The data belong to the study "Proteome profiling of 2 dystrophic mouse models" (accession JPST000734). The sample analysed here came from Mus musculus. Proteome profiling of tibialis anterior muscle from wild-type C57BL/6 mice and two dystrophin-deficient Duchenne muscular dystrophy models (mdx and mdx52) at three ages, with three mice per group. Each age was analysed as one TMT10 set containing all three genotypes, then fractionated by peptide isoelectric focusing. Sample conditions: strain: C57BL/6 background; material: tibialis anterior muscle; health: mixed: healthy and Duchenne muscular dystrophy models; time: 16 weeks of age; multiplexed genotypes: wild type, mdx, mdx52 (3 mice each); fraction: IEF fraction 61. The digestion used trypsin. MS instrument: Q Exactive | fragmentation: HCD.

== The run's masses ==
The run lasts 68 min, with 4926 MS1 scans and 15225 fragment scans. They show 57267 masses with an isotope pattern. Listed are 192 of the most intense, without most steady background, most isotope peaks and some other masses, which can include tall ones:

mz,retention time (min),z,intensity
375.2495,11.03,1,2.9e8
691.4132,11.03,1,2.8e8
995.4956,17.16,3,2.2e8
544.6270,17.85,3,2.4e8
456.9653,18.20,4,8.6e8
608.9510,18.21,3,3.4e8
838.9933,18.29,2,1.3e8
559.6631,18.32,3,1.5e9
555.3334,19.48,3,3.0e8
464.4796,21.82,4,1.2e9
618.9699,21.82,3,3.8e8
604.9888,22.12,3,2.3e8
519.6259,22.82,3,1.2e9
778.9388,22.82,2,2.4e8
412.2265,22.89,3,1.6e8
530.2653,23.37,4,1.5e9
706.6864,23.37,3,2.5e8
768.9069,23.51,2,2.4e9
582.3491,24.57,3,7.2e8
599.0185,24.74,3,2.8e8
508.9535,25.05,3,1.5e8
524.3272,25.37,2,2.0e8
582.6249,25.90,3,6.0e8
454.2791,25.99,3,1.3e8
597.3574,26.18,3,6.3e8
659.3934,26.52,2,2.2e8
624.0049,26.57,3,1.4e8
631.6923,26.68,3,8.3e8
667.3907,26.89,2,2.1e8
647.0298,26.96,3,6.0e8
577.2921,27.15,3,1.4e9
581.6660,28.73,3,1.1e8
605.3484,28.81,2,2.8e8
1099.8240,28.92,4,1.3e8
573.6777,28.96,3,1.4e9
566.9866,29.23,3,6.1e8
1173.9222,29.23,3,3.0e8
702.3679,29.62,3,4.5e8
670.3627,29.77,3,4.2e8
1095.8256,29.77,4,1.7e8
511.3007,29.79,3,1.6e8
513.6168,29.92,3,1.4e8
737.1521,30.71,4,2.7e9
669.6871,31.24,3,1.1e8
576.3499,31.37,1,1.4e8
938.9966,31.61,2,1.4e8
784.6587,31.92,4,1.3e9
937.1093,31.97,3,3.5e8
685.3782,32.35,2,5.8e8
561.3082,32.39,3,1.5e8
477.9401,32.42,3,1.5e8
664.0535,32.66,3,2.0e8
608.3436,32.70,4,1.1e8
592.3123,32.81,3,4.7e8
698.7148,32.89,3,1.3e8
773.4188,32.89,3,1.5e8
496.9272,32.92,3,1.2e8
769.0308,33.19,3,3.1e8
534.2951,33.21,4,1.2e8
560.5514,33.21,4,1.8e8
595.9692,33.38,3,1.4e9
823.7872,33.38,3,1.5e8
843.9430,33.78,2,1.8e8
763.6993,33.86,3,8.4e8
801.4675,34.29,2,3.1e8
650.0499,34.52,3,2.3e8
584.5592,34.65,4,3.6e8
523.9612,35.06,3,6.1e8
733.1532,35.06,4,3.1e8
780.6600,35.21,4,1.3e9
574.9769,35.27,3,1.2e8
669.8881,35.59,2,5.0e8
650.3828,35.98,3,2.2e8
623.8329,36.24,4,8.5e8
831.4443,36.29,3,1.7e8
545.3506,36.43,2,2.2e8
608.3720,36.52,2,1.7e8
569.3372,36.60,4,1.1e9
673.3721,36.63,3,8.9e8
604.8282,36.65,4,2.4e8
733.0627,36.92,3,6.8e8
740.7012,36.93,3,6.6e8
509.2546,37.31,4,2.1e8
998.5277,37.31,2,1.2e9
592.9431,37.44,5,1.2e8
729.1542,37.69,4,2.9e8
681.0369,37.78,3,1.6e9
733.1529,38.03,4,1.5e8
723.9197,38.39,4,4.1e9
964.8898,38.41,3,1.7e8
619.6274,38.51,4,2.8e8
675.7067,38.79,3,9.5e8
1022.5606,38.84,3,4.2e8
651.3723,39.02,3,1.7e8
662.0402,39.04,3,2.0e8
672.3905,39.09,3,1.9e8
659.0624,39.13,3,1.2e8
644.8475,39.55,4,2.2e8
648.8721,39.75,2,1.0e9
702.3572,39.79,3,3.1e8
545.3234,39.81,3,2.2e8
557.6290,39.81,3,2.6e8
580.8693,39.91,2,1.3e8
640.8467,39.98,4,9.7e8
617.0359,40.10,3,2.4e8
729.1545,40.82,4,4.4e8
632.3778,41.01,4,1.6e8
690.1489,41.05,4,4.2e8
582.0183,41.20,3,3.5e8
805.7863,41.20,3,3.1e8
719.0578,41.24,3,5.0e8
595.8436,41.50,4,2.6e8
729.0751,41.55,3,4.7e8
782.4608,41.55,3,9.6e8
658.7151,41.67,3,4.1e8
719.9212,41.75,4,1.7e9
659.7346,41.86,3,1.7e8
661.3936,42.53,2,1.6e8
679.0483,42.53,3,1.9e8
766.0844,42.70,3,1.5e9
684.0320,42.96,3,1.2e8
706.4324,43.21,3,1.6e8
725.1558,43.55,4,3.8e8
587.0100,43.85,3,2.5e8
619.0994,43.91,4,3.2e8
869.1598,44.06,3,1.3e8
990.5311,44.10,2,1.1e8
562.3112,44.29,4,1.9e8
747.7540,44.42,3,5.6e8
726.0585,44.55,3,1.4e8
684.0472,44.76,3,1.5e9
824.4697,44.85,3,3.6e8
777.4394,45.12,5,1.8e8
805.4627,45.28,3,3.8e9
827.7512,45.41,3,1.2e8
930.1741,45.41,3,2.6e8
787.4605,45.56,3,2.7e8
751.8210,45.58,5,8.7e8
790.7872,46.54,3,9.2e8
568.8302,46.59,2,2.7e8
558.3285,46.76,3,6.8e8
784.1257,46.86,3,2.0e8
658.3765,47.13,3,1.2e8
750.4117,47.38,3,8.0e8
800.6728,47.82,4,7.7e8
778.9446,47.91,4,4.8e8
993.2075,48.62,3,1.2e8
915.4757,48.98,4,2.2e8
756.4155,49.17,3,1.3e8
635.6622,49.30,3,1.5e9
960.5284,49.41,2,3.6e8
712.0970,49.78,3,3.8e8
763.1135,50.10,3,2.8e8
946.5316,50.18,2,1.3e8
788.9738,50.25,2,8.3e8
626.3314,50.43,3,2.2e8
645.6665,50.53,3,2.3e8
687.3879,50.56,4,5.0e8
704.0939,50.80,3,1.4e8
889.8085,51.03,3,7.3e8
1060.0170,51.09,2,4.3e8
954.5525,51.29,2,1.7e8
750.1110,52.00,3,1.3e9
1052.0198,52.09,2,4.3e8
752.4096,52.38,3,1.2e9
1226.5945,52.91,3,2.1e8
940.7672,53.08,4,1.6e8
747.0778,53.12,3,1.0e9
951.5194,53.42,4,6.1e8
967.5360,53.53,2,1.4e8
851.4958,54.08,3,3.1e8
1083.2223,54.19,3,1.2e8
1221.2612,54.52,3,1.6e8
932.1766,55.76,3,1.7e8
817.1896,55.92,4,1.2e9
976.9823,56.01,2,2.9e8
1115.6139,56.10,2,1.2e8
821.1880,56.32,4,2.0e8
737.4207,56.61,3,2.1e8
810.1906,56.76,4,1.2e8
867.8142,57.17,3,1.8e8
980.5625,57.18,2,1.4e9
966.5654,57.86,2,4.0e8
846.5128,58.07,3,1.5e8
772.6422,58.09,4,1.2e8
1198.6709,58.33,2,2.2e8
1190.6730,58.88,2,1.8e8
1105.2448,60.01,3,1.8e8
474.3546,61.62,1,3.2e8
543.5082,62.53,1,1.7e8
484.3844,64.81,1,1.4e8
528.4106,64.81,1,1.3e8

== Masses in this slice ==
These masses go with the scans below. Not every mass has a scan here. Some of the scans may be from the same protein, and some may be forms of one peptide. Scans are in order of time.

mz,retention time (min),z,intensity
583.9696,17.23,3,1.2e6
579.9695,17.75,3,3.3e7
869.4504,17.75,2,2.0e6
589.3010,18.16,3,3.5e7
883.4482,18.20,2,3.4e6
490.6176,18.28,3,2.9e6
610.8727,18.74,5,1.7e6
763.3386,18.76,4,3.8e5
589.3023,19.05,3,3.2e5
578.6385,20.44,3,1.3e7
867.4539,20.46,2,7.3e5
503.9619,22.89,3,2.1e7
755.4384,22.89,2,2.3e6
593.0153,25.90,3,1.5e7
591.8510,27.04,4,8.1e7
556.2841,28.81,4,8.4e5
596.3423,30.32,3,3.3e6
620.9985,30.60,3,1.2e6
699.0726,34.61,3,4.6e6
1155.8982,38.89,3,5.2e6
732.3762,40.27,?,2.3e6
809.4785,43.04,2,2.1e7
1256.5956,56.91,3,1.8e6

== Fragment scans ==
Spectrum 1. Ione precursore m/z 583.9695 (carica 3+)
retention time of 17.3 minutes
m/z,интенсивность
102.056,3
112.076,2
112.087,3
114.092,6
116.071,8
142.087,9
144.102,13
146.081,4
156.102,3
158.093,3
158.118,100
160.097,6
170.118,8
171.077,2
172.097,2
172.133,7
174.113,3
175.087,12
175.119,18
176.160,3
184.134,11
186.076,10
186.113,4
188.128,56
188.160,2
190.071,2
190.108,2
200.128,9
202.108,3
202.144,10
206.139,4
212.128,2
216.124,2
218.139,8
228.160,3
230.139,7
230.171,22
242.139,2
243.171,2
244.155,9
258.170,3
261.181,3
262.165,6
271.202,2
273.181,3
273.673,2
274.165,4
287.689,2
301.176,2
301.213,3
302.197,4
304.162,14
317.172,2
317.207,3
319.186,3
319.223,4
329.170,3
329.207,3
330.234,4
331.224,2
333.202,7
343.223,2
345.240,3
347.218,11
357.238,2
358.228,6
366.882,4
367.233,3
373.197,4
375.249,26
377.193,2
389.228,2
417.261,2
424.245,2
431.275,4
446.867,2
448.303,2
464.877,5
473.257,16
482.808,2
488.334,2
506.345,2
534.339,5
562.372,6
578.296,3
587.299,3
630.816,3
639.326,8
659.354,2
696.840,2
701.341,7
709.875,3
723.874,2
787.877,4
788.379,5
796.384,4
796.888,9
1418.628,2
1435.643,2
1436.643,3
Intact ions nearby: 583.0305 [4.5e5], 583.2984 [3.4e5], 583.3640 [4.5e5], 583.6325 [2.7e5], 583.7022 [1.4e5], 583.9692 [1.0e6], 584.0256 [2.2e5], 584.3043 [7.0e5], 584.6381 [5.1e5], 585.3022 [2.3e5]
Ions assigned:
- 102.056: imm. E
- 112.087: imm. R-NH3
- 158.093: y1-NH3
- 175.119: y1
- 230.171: cleaved tag
- 304.162: y2
- 330.234: a1
- 358.228: b1
- 424.245: y5(2+)
- 473.257: b2
- 578.296: p-NH3(3+)
- 587.299: b3
- 630.816: y8-NH3(2+)
- 639.326: y8(2+)
- 659.354: b7(2+)
- 696.840: y9(2+)
- 701.341: b4
- 723.874: b8(2+)
Leading candidate: [TMT6plex]-QDNNW[Oxidation]GK[TMT6plex]EER
Certainty: strong

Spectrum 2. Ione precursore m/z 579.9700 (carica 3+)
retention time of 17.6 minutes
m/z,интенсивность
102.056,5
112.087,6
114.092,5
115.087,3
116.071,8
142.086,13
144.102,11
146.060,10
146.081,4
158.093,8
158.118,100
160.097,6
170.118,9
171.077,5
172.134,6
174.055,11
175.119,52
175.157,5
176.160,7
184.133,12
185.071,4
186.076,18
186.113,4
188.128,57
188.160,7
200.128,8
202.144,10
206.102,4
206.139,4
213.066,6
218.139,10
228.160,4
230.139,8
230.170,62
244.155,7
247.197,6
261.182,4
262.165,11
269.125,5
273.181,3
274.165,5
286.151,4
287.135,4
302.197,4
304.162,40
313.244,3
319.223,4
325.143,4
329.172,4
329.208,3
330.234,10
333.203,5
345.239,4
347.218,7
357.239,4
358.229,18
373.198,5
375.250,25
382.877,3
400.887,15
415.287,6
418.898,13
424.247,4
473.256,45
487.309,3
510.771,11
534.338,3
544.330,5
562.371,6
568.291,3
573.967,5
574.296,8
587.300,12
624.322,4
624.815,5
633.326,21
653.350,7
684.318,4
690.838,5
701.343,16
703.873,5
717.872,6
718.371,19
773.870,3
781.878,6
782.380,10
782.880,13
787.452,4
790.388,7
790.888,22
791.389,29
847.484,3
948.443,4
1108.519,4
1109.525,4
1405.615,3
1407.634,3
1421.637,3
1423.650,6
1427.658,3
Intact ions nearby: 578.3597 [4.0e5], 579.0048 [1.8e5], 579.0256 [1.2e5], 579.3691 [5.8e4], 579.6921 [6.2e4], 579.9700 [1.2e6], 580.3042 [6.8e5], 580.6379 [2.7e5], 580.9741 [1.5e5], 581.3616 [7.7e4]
Relative to scan 1, this peptide measures about 12.00 Da lighter. The peaks in common include scan 1's b1, b2, b3, b4, y1, y2 and y5(2+). Moved by the same mass, divided by the ion's charge: that scan's b7(2+) to 653.350, b8(2+) to 717.872, y8(2+) to 633.326, y9(2+) to 690.838.
Ions assigned:
- 102.056: imm. E
- 112.087: imm. R-NH3
- 158.093: y1-NH3
- 175.119: y1
- 230.170: cleaved tag
- 286.151: y2-H2O
- 287.135: y2-NH3
- 304.162: y2
- 330.234: a1
- 358.229: b1
- 424.247: y5(2+)
- 473.256: b2
- 510.771: y6-NH3(2+)
- 544.330: int. GK[TMT6plex]E
- 573.967: p-H2O(3+)
- 574.296: p-NH3(3+)
- 587.300: b3
- 624.322: y8-H2O(2+)
- 624.815: y8-NH3(2+)
- 633.326: y8(2+)
- 653.350: b7(2+)
- 684.318: b4-NH3
- 690.838: y9(2+)
- 701.343: b4
- 717.872: b8(2+)
- 847.484: y5
- 948.443: b6
Leading candidate: [TMT6plex]-QDNNW[Trp->Kynurenin]GK[TMT6plex]EER
Certainty: strong

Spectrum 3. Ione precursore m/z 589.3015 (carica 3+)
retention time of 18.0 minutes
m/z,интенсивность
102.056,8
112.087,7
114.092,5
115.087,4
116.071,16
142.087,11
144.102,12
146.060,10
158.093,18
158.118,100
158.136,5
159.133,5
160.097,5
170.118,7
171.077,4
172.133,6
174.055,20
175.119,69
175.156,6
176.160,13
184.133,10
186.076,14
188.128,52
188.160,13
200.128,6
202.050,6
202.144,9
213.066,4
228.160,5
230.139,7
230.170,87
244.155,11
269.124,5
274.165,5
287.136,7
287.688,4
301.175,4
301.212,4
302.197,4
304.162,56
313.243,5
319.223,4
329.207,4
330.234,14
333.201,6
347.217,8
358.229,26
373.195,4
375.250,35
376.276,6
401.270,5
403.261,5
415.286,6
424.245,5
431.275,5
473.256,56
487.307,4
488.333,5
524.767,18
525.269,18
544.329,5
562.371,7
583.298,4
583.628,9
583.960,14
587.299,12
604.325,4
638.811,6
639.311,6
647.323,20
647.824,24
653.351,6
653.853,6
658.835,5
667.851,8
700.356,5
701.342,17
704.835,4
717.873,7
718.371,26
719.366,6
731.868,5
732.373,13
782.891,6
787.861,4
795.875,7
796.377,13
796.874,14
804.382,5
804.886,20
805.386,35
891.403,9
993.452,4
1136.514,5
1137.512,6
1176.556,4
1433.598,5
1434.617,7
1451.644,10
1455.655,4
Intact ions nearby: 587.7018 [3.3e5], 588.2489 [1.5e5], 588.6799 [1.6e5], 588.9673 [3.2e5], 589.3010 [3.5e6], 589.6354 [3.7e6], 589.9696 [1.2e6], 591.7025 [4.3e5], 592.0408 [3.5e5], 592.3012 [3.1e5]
Compared with scan 1, this peptide measures about 16.00 Da heavier. Recurring here: that scan's b1, b2, b3, b4, y1, y2 and y5(2+). Moved by the same mass, divided by the ion's charge: that scan's b8(2+) to 731.868, y8(2+) to 647.323, y9(2+) to 704.835.
Ions assigned:
- 102.056: imm. E
- 112.087: imm. R-NH3
- 158.093: y1-NH3
- 175.119: y1
- 230.170: cleaved tag
- 287.136: y2-NH3
- 304.162: y2
- 330.234: a1
- 358.229: b1
- 424.245: y5(2+)
- 473.256: b2
- 524.767: y6-NH3(2+)
- 525.269: y6-NH3(2+) isotope
- 544.329: int. GK[TMT6plex]E
- 583.298: p-H2O(3+)
- 583.628: p-NH3(3+)
- 583.960: p-NH3(3+) isotope
- 587.299: b3
- 638.811: y8-NH3(2+)
- 639.311: y8-NH3(2+) isotope
- 647.323: y8(2+)
- 647.824: y8(2+) isotope
- 658.835: b7-NH3(2+)
- 701.342: b4
- 704.835: y9(2+)
- 731.868: b8(2+)
Leading candidate: [TMT6plex]-QDNNW[Dioxidation]GK[TMT6plex]EER
Certainty: strong

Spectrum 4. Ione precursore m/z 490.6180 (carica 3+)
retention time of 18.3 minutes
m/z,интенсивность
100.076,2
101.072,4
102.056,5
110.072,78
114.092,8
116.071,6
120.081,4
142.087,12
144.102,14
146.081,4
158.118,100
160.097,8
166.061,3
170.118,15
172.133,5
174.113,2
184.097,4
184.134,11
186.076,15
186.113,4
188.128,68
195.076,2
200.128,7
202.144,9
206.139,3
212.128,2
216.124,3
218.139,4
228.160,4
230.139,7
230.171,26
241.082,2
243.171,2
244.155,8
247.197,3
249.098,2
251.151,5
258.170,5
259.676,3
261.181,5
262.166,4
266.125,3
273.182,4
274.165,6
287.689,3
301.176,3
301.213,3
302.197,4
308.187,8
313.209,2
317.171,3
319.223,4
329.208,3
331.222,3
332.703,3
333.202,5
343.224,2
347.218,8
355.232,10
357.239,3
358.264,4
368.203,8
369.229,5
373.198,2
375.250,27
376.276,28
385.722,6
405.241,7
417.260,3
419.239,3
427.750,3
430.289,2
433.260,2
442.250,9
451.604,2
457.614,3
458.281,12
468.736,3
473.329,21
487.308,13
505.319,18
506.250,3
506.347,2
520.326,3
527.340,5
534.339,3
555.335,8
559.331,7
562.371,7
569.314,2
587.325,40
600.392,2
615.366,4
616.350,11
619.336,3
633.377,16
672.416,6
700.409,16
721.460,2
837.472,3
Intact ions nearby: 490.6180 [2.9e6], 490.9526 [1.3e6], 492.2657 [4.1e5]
Ions assigned:
- 101.072: imm. Q
- 102.056: imm. E
- 110.072: imm. H
- 230.171: cleaved tag
- 244.155: y2-H2O(2+)
- 308.187: y3-H2O(2+)
- 358.264: y1-H2O
- 376.276: y1
- 385.722: y4(2+)
- 419.239: b4(2+)
- 430.289: a1
- 433.260: y5-H2O(2+)
- 458.281: b1
- 487.308: y2-H2O
- 505.319: y2
- 559.331: a2
- 569.314: b2-H2O
- 587.325: b2
- 615.366: y3-H2O
- 616.350: y3-NH3
- 633.377: y3
- 672.416: a3
- 700.409: b3
- 837.472: b4
Leading candidate: [TMT6plex]-K[Succinyl]EIHQEK[TMT6plex]
Certainty: strong

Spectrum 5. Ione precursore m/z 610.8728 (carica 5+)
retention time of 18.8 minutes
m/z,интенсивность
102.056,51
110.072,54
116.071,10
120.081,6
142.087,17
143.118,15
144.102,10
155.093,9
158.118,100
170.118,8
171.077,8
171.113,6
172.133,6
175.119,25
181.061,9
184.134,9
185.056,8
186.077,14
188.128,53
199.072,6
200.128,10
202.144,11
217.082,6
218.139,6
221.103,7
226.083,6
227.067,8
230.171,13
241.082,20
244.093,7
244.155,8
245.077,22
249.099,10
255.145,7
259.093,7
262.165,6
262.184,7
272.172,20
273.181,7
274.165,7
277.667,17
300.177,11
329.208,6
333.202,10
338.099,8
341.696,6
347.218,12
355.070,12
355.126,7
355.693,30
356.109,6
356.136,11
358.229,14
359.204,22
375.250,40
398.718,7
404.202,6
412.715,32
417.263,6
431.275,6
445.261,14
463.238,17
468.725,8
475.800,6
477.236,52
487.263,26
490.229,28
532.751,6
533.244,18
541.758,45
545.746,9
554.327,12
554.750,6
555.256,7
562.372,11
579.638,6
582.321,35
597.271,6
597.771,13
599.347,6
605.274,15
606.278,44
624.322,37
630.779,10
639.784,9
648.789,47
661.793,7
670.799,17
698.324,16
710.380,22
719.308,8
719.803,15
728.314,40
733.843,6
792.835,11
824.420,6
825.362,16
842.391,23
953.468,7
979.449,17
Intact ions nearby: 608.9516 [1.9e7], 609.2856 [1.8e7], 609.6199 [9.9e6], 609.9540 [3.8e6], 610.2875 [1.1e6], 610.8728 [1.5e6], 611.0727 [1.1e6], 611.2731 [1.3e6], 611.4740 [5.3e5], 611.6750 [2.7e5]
Ions assigned:
- 102.056: imm. E
- 110.072: imm. H
- 143.118: int. AV-CO
- 171.113: int. AV
- 175.119: y1
- 217.082: int. ED-CO
- 226.083: int. NE-H2O
- 227.067: int. ED-H2O
- 230.171: cleaved tag
- 241.082: int. EE-H2O
- 244.093: int. NE
- 245.077: int. ED
- 255.145: y2-NH3
- 259.093: int. EE
- 272.172: y2
- 355.693: b4(2+)
- 356.136: int. HW[Dioxidation]
- 358.229: b1
- 359.204: y3
- 404.202: b5-NH3(2+)
- 412.715: b5(2+)
- 417.263: a2
- 445.261: b2
- 468.725: b6-NH3(2+)
- 477.236: b6(2+)
- 487.263: y4
- 490.229: y7(2+)
- 532.751: b7-H2O(2+)
- 533.244: b7-NH3(2+)
- 541.758: b7(2+)
- 545.746: y8-H2O(2+)
- 554.327: a3
- 554.750: y8(2+)
- 555.256: y8(2+) isotope
- 582.321: b3
- 597.271: b8-H2O(2+)
- 597.771: b8-NH3(2+)
- 605.274: y9(2+)
- 606.278: b8(2+)
- 624.322: y5
- 639.784: y10-H2O(2+)
- 648.789: y10(2+)
- 661.793: b9-H2O(2+)
- 670.799: b9(2+)
- 698.324: y11(2+)
- 710.380: b4
- 719.308: b10-H2O(2+)
- 719.803: b10-NH3(2+)
- 728.314: b10(2+)
- 733.843: y12(2+)
- 792.835: b11(2+)
- 824.420: b5
- 825.362: y6-NH3
- 842.391: y6
- 953.468: b6
- 979.449: y7
Leading candidate: [TMT6plex]-QSHQNEEEEDEAVSTEHW[Dioxidation]HQSPR
Certainty: strong

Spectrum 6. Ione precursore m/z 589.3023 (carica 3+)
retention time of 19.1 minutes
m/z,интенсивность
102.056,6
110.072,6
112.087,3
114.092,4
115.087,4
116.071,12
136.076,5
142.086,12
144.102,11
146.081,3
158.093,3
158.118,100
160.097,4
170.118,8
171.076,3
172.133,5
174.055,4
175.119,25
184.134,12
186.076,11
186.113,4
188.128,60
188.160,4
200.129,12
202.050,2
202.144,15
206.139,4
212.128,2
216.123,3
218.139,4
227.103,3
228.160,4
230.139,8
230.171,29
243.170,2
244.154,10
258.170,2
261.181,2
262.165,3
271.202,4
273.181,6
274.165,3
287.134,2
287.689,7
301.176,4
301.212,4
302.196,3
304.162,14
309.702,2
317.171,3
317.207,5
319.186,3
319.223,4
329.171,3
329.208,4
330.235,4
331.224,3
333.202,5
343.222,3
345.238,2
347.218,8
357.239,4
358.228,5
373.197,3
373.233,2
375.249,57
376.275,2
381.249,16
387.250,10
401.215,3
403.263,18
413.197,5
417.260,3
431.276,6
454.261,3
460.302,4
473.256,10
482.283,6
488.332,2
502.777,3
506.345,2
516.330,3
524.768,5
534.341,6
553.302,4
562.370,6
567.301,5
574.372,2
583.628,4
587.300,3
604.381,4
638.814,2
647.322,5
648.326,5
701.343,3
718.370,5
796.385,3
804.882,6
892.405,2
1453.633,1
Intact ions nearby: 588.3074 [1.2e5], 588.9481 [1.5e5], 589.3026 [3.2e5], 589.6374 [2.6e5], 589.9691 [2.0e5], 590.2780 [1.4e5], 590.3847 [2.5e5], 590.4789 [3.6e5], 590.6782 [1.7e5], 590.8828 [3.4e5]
Ions assigned:
- 102.056: imm. E
- 112.087: imm. R-NH3
- 158.093: y1-NH3
- 175.119: y1
- 230.171: cleaved tag
- 287.134: y2-NH3
- 304.162: y2
- 330.235: a1
- 358.228: b1
- 473.256: b2
- 524.768: y6-NH3(2+)
- 583.628: p-NH3(3+)
- 587.300: b3
- 638.814: y8-NH3(2+)
- 647.322: y8(2+)
- 701.343: b4
- 796.385: b9(2+)
Leading candidate: [TMT6plex]-QDNNW[Dioxidation]GK[TMT6plex]EER
Certainty: weak

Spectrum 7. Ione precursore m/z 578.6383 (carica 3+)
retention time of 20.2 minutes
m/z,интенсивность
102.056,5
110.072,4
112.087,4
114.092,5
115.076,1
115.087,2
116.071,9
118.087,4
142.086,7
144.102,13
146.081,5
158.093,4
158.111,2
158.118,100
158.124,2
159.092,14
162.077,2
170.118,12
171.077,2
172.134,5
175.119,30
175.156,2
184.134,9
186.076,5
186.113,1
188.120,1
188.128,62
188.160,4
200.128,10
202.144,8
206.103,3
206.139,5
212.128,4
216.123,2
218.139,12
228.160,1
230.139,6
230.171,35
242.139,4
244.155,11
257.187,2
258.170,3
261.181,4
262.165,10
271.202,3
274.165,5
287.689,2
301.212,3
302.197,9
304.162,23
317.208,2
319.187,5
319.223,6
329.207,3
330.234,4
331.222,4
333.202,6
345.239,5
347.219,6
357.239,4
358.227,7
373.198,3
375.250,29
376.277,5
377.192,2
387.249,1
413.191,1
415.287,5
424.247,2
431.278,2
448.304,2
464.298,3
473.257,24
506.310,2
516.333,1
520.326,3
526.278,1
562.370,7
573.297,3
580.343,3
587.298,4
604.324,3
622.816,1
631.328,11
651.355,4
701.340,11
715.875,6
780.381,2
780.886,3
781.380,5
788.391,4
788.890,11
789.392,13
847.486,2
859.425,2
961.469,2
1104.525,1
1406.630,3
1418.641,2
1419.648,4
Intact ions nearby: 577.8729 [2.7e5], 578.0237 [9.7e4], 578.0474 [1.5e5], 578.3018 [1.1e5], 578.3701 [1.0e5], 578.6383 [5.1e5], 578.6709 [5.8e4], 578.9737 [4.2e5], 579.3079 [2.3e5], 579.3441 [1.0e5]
Against scan 2, this peptide measures about 4.00 Da lighter. Shared peaks include scan 2's b1, b2, b3, b4, y1, y2, y5 and y5(2+). Shifted by that mass, divided by the ion's charge: that scan's b7(2+) to 651.355, b8(2+) to 715.875, y8(2+) to 631.328.
Ions assigned:
- 102.056: imm. E
- 112.087: imm. R-NH3
- 158.093: y1-NH3
- 159.092: imm. W
- 175.119: y1
- 230.171: cleaved tag
- 304.162: y2
- 330.234: a1
- 358.227: b1
- 424.247: y5(2+)
- 473.257: b2
- 587.298: b3
- 622.816: y8-NH3(2+)
- 631.328: y8(2+)
- 651.355: b7(2+)
- 701.340: b4
- 715.875: b8(2+)
- 847.486: y5
Leading candidate: [TMT6plex]-QDNNWGK[TMT6plex]EER
Certainty: very strong

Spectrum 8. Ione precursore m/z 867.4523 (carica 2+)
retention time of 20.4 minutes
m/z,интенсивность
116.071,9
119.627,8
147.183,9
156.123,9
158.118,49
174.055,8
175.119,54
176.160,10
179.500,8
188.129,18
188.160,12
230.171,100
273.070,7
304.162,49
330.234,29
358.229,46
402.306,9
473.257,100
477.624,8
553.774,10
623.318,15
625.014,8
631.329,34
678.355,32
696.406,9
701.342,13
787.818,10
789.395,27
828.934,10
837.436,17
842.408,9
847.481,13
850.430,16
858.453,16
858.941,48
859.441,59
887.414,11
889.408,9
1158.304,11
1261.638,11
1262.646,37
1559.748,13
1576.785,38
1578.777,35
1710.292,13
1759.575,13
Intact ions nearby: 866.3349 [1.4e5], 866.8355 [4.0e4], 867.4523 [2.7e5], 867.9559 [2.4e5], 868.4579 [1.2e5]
Same neutral mass as scan 7, in a different charge state and at about the same time. Shared peaks include scan 7's b1, b2, b4, y1, y2, y5 and y8(2+).
Ions assigned:
- 175.119: y1
- 230.171: cleaved tag
- 304.162: y2
- 330.234: a1
- 358.229: b1
- 473.257: b2
- 631.329: y8(2+)
- 701.342: b4
- 847.481: y5
- 858.453: p-H2O(2+)
- 858.941: p-NH3(2+)
- 859.441: p-NH3(2+) isotope
- 887.414: b5
- 1261.638: y8
Leading candidate: [TMT6plex]-QDNNWGK[TMT6plex]EER
Certainty: very strong

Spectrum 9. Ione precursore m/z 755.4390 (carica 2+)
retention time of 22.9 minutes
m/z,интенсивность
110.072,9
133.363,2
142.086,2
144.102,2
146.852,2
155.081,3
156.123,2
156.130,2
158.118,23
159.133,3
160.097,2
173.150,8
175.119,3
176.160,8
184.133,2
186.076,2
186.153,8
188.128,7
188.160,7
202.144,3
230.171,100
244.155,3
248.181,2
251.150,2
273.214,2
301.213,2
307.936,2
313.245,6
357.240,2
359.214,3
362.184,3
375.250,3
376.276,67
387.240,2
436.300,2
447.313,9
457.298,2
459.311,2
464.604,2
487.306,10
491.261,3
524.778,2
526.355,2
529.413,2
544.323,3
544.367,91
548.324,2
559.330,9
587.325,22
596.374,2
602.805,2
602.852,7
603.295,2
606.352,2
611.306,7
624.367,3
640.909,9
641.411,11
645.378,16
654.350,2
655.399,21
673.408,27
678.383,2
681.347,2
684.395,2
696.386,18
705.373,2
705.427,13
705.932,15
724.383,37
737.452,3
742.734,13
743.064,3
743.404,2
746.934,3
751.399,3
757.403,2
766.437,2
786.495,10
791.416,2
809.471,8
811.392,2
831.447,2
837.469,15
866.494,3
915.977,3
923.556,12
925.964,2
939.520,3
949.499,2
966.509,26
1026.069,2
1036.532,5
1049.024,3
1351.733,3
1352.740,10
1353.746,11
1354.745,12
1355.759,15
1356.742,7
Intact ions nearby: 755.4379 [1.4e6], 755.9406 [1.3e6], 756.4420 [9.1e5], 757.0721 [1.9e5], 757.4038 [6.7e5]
Ions assigned:
- 110.072: imm. H
- 230.171: cleaved tag
- 251.150: int. HI
- 359.214: b1
- 376.276: y1
- 447.313: y2
- 526.355: y3-H2O
- 544.367: y3
- 559.330: a2
- 587.325: b2
- 655.399: y4-H2O
- 673.408: y4
- 696.386: a3
- 724.383: b3
- 786.495: y5
- 809.471: a4
- 837.469: b4
- 923.556: y6
- 966.509: b5
Leading candidate: [TMT6plex]-EK[Succinyl]HIEPAK[TMT6plex]
Certainty: strong

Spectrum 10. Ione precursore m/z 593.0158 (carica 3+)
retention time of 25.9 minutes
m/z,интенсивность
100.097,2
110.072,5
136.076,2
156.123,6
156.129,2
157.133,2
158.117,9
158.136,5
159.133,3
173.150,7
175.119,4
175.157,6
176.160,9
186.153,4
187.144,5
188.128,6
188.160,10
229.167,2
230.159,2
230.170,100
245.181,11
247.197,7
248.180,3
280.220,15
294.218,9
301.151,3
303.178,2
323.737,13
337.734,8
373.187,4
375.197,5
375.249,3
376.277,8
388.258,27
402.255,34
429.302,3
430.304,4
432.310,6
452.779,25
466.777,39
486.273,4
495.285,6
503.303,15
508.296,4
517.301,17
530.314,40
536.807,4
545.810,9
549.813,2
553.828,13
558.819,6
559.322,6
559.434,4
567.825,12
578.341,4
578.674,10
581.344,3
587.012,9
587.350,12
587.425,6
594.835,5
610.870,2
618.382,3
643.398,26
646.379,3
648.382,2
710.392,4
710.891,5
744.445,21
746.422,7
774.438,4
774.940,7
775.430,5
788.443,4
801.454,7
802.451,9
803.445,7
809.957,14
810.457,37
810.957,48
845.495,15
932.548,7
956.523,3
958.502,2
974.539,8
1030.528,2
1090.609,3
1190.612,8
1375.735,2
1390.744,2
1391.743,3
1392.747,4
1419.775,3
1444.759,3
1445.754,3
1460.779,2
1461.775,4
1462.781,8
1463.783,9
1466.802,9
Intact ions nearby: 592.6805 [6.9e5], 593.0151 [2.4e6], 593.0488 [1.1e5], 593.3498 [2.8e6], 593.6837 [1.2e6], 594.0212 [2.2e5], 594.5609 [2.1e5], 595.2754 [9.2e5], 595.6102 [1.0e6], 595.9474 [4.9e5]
Ions assigned:
- 230.170: cleaved tag
- 294.218: b1(2+)
- 337.734: b2(2+)
- 376.277: y1
- 402.255: b3(2+)
- 466.777: b4(2+)
- 508.296: b5-H2O(2+)
- 517.301: b5(2+)
- 530.314: y3
- 558.819: b6-H2O(2+)
- 559.322: b6-H2O(2+) isotope
- 559.434: a1
- 567.825: b6(2+)
- 587.012: p-H2O(3+)
- 587.350: p-H2O(3+) isotope
- 587.425: b1
- 643.398: y4
- 744.445: y5
- 845.495: y6
- 932.548: b4
- 956.523: y7-H2O
- 974.539: y7
- 1190.612: y9
Leading candidate: [TMT6plex]-K[TMT6plex]SEETTID[Dehydrated]GK[TMT6plex]
Certainty: strong

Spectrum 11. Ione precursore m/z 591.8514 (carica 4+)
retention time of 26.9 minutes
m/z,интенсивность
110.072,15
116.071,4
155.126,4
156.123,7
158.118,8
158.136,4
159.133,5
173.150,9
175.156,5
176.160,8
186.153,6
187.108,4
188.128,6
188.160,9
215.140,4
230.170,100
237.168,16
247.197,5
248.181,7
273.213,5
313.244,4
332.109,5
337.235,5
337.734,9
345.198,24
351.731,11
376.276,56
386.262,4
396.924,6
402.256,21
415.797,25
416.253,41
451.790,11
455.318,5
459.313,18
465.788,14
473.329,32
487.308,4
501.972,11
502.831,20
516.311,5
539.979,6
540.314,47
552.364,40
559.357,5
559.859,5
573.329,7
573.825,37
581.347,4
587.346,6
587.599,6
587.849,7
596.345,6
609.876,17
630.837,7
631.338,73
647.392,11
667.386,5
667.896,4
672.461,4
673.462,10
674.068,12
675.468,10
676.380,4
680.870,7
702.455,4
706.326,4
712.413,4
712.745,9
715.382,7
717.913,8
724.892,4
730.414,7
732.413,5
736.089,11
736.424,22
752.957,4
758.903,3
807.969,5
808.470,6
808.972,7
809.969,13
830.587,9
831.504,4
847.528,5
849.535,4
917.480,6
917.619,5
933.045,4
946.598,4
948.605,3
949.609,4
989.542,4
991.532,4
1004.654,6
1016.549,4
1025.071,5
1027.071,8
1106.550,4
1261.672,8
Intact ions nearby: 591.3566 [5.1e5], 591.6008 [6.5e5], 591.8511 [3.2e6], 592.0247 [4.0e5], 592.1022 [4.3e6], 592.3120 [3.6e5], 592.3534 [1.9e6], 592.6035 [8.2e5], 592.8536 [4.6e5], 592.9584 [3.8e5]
Ions assigned:
- 187.108: int. VS
- 230.170: cleaved tag
- 332.109: int. TDD
- 345.198: b1
- 351.731: b2(2+)
- 376.276: y1
- 415.797: y3(2+)
- 416.253: b3(2+)
- 455.318: int. PK[TMT6plex]
- 459.313: y4(2+)
- 465.788: b4(2+)
- 487.308: int. K[TMT6plex]E
- 502.831: y5(2+)
- 516.311: b5(2+)
- 552.364: y6(2+)
- 573.825: b6(2+)
- 587.346: p-H2O(4+)
- 587.599: p-NH3(4+)
- 587.849: p-NH3(4+) isotope
- 609.876: y7(2+)
- 631.338: b7(2+)
- 667.386: y8(2+)
- 674.068: y12(3+)
- 680.870: b8(2+)
- 702.455: b2
- 715.382: b9-H2O(2+)
- 717.913: y9(2+)
- 758.903: b10-H2O(2+)
- 830.587: y3
- 831.504: b3
- 917.619: y4
- 1004.654: y5
- 1261.672: b7
Leading candidate: [TMT6plex]-DK[TMT6plex]EVTDDVSSPK[TMT6plex]K[TMT6plex]
Certainty: strong
Alternatives: [TMT6plex]-DK[TMT6plex]EVTDDVSSK[TMT6plex]PK[TMT6plex] (very weak)
These differ by one swap of neighbours.

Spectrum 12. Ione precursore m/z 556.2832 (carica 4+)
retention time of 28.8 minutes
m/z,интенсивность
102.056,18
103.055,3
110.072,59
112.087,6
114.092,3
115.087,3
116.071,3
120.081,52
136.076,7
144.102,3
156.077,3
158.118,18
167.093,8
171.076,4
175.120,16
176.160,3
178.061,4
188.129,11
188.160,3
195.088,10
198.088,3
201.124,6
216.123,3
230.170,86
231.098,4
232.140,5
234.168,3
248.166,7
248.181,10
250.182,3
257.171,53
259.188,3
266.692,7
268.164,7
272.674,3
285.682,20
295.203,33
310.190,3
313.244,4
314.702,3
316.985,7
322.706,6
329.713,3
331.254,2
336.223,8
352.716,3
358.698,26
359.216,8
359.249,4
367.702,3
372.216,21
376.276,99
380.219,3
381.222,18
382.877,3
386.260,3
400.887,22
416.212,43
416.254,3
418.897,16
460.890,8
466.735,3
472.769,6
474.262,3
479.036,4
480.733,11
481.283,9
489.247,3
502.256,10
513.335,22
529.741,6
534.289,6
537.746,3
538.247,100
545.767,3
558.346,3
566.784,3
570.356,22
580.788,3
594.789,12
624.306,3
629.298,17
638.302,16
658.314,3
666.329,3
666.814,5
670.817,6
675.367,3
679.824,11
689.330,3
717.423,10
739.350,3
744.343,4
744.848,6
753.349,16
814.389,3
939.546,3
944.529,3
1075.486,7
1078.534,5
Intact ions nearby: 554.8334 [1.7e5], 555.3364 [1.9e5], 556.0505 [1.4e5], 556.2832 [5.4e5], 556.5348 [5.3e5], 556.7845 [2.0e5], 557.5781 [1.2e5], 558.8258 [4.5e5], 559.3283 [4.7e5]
Ions assigned:
- 102.056: imm. E
- 110.072: imm. H
- 112.087: imm. R-NH3
- 120.081: imm. F
- 167.093: int. GH-CO
- 195.088: int. GH
- 201.124: int. IS
- 230.170: cleaved tag
- 231.098: int. TE
- 257.171: y2(2+)
- 272.674: b3(2+)
- 285.682: y3(2+)
- 358.698: b5(2+)
- 359.216: y4(2+)
- 359.249: y1-NH3
- 376.276: y1
- 416.212: b6(2+)
- 474.262: y6(2+)
- 480.733: b7(2+)
- 513.335: y2
- 538.247: b8(2+)
- 570.356: y3
- 594.789: b9(2+)
- 629.298: b10-H2O(2+)
- 638.302: b10(2+)
- 679.824: b11-H2O(2+)
- 717.423: y4
- 744.343: b12-H2O(2+)
- 744.848: b12-H2O(2+) isotope
- 753.349: b12(2+)
- 814.389: b6-NH3
- 1075.486: b8
Leading candidate: [TMT6plex]-ASRGDDEDISTEFGHK[TMT6plex]
Certainty: very strong

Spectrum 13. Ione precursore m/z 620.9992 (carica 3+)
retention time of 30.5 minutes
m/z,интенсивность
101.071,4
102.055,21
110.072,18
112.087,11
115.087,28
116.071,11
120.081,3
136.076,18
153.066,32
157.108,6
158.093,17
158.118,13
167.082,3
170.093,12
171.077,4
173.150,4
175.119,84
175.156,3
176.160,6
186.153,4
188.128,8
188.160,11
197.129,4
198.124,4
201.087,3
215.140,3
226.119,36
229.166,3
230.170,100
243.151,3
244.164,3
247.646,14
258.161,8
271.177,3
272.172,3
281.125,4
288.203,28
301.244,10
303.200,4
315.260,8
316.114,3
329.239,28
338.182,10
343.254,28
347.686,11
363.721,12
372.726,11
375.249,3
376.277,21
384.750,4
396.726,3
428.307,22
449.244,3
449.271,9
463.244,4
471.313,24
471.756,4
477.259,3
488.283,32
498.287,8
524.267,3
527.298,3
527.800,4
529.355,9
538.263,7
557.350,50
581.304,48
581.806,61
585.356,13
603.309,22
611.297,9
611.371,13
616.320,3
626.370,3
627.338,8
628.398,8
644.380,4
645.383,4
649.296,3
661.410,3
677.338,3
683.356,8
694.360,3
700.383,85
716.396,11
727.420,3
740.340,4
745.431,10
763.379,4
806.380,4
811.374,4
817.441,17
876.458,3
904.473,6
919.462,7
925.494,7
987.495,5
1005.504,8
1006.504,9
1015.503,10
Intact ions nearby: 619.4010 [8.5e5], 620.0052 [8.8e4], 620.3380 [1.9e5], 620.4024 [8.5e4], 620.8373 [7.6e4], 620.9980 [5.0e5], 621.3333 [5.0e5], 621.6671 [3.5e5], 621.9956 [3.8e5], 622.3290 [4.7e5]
Ions assigned:
- 101.071: imm. Q
- 102.055: imm. E
- 112.087: imm. R-NH3
- 136.076: imm. Y
- 157.108: y1-H2O
- 158.093: y1-NH3
- 175.119: y1
- 230.170: cleaved tag
- 247.646: y3(2+)
- 315.260: a1
- 343.254: b1
- 347.686: y5(2+)
- 471.313: b2
- 477.259: y3-NH3
- 524.267: y8-NH3(2+)
- 581.304: y9(2+)
- 581.806: y9(2+) isotope
- 585.356: b3
- 677.338: y5-NH3
- 683.356: b4-NH3
- 694.360: y5
- 700.383: b4
- 806.380: y6-NH3
- 919.462: y7-NH3
- 925.494: b6
Leading candidate: [TMT6plex]-LQNDPQLEAEYRR
Certainty: very strong

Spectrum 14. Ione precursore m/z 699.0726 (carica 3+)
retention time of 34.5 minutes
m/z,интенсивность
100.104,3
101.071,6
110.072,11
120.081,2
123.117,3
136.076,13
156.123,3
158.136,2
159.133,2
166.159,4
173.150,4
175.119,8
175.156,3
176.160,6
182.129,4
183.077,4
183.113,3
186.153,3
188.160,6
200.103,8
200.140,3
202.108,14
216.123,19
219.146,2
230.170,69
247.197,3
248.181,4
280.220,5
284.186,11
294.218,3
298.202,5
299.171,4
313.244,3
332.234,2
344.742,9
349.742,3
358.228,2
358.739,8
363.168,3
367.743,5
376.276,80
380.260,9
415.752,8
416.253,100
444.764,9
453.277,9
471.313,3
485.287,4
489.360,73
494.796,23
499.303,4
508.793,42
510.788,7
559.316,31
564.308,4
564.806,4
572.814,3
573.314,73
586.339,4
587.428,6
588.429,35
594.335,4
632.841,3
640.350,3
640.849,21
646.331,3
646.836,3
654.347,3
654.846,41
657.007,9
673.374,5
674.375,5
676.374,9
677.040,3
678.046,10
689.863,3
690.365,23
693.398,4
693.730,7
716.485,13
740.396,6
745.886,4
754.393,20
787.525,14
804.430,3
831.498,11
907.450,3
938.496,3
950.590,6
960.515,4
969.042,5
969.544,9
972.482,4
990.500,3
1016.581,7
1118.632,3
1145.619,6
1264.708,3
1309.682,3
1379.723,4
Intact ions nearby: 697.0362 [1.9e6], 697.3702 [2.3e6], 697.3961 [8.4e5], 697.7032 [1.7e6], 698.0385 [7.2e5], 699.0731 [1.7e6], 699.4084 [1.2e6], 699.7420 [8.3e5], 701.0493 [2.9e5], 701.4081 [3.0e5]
Ions assigned:
- 101.071: imm. Q
- 136.076: imm. Y
- 200.103: int. AQ
- 230.170: cleaved tag
- 294.218: b1(2+)
- 299.171: int. AQV
- 358.739: b2(2+)
- 363.168: int. YAQ
- 376.276: y1
- 416.253: b3(2+)
- 444.764: b4(2+)
- 489.360: y2
- 508.793: b5(2+)
- 564.308: b6-H2O(2+)
- 564.806: b6-NH3(2+)
- 573.314: b6(2+)
- 587.428: b1
- 588.429: y3
- 646.331: b7-NH3(2+)
- 646.836: b7-NH3(2+) isotope
- 654.846: b7(2+)
- 690.365: b8(2+)
- 693.398: p-NH3(3+)
- 693.730: p-NH3(3+) isotope
- 716.485: y4
- 745.886: b9-NH3(2+)
- 754.393: b9(2+)
- 787.525: y5
- 831.498: b3
- 950.590: y6
- 1016.581: b5
- 1145.619: b6
- 1264.708: y9
- 1379.723: b8
Leading candidate: [TMT6plex]-K[TMT6plex]EDGQEYAQVIK[TMT6plex]
Certainty: very strong

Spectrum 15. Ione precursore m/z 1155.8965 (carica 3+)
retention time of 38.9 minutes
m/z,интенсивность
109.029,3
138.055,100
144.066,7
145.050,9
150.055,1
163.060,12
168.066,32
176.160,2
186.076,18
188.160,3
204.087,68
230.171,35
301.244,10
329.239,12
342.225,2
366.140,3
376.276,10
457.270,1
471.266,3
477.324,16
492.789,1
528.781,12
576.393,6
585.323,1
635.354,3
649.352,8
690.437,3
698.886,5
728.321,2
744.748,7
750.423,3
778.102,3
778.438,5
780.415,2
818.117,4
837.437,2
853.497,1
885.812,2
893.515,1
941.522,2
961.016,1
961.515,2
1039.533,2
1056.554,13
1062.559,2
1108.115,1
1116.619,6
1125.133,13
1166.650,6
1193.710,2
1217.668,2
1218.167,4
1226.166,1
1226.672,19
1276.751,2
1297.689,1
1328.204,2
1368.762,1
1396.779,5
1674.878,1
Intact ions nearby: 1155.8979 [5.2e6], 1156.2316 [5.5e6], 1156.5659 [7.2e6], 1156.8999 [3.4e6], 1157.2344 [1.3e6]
Ions assigned: none
Leading candidate: none found

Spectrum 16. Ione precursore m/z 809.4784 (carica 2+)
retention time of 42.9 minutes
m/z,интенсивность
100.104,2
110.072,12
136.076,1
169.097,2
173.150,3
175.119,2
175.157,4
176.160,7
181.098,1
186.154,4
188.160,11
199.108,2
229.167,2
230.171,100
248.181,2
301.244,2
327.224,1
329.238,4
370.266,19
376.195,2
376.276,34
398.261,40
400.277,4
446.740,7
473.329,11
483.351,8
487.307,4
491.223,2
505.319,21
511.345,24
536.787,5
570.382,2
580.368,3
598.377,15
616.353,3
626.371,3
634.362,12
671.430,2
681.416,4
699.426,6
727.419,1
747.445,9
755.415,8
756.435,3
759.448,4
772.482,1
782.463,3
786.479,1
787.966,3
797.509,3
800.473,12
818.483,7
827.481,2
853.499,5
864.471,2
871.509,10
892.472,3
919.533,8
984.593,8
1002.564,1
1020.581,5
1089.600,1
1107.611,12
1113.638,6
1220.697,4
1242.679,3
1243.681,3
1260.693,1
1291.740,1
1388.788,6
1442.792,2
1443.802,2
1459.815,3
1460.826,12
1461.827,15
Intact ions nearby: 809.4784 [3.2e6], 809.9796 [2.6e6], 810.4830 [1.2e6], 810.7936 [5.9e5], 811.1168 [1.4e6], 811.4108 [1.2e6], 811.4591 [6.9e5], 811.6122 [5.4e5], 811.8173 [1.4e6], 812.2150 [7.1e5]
Ions assigned:
- 230.171: cleaved tag
- 327.224: b1
- 370.266: a2
- 376.276: y1
- 398.261: b2
- 483.351: a3
- 487.307: y2-H2O
- 505.319: y2
- 511.345: b3
- 570.382: a4
- 580.368: b4-H2O
- 598.377: b4
- 616.353: y3-H2O
- 634.362: y3
- 671.430: a5
- 681.416: b5-H2O
- 699.426: b5
- 747.445: y4
- 772.482: a6
- 782.463: b6-H2O
- 800.473: b6
- 818.483: y5
- 853.499: b7-H2O
- 871.509: b7
- 919.533: y6
- 984.593: b8
- 1002.564: y7-H2O
- 1020.581: y7
- 1089.600: y8-H2O
- 1107.611: y8
- 1113.638: b9
- 1220.697: y9
- 1242.679: b10
- 1243.681: b10 isotope
- 1291.740: y10
Leading candidate: [TMT6plex]-PALSTTALEEK[TMT6plex]
Certainty: very strong

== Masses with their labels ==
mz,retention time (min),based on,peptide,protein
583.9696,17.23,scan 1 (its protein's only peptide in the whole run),[TMT6plex]-QDNNW[Oxidation]GK[TMT6plex]EER,Lgals3 (rests on one peptide)
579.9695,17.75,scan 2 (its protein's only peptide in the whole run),[TMT6plex]-QDNNW[Trp->Kynurenin]GK[TMT6plex]EER,Lgals3 (rests on one peptide)
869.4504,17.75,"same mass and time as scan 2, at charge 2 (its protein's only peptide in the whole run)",[TMT6plex]-QDNNW[Trp->Kynurenin]GK[TMT6plex]EER,Lgals3 (rests on one peptide)
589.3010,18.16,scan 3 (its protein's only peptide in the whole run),[TMT6plex]-QDNNW[Dioxidation]GK[TMT6plex]EER,Lgals3 (rests on one peptide)
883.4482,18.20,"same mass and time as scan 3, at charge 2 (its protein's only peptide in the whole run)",[TMT6plex]-QDNNW[Dioxidation]GK[TMT6plex]EER,Lgals3 (rests on one peptide)
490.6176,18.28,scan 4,[TMT6plex]-K[Succinyl]EIHQEK[TMT6plex],Trdn
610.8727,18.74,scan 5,[TMT6plex]-QSHQNEEEEDEAVSTEHW[Dioxidation]HQSPR,Hrc
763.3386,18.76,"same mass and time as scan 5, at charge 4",[TMT6plex]-QSHQNEEEEDEAVSTEHW[Dioxidation]HQSPR,Hrc
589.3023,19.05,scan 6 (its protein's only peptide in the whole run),[TMT6plex]-QDNNW[Dioxidation]GK[TMT6plex]EER (only a guess),"Lgals3, if the peptide is right (rests on one peptide)"
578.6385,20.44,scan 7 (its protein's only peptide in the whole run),[TMT6plex]-QDNNWGK[TMT6plex]EER,Lgals3 (rests on one peptide)
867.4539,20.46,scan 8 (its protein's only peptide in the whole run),[TMT6plex]-QDNNWGK[TMT6plex]EER,Lgals3 (rests on one peptide)
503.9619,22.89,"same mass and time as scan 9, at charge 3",[TMT6plex]-EK[Succinyl]HIEPAK[TMT6plex],Trdn
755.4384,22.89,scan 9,[TMT6plex]-EK[Succinyl]HIEPAK[TMT6plex],Trdn
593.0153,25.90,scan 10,[TMT6plex]-K[TMT6plex]SEETTID[Dehydrated]GK[TMT6plex],Trdn
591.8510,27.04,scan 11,[TMT6plex]-DK[TMT6plex]EVTDDVSSPK[TMT6plex]K[TMT6plex],Trdn
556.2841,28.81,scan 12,[TMT6plex]-ASRGDDEDISTEFGHK[TMT6plex],Hrc
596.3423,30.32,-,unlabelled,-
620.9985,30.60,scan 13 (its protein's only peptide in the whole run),[TMT6plex]-LQNDPQLEAEYRR,Ppl (rests on one peptide)
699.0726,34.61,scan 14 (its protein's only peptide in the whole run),[TMT6plex]-K[TMT6plex]EDGQEYAQVIK[TMT6plex],Eif1ax (or a close relative) (rests on one peptide)
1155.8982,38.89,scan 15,unlabelled,-
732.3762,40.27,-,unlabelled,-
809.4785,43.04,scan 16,[TMT6plex]-PALSTTALEEK[TMT6plex],Trdn
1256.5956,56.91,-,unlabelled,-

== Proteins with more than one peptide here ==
- Scans 4, 9, 10, 11 and 16: 5 peptides of Triadin (Trdn, E9Q9K5). These scans cover residues 142-148, 298-308, 334-343, 395-402 and 633-645 of its 693 residues.
- Scans 5 and 12: 2 peptides of Histidine-rich calcium-binding protein (Hrc, Q9WVE4). These scans cover residues 389-411 and 465-480 of its 738 residues.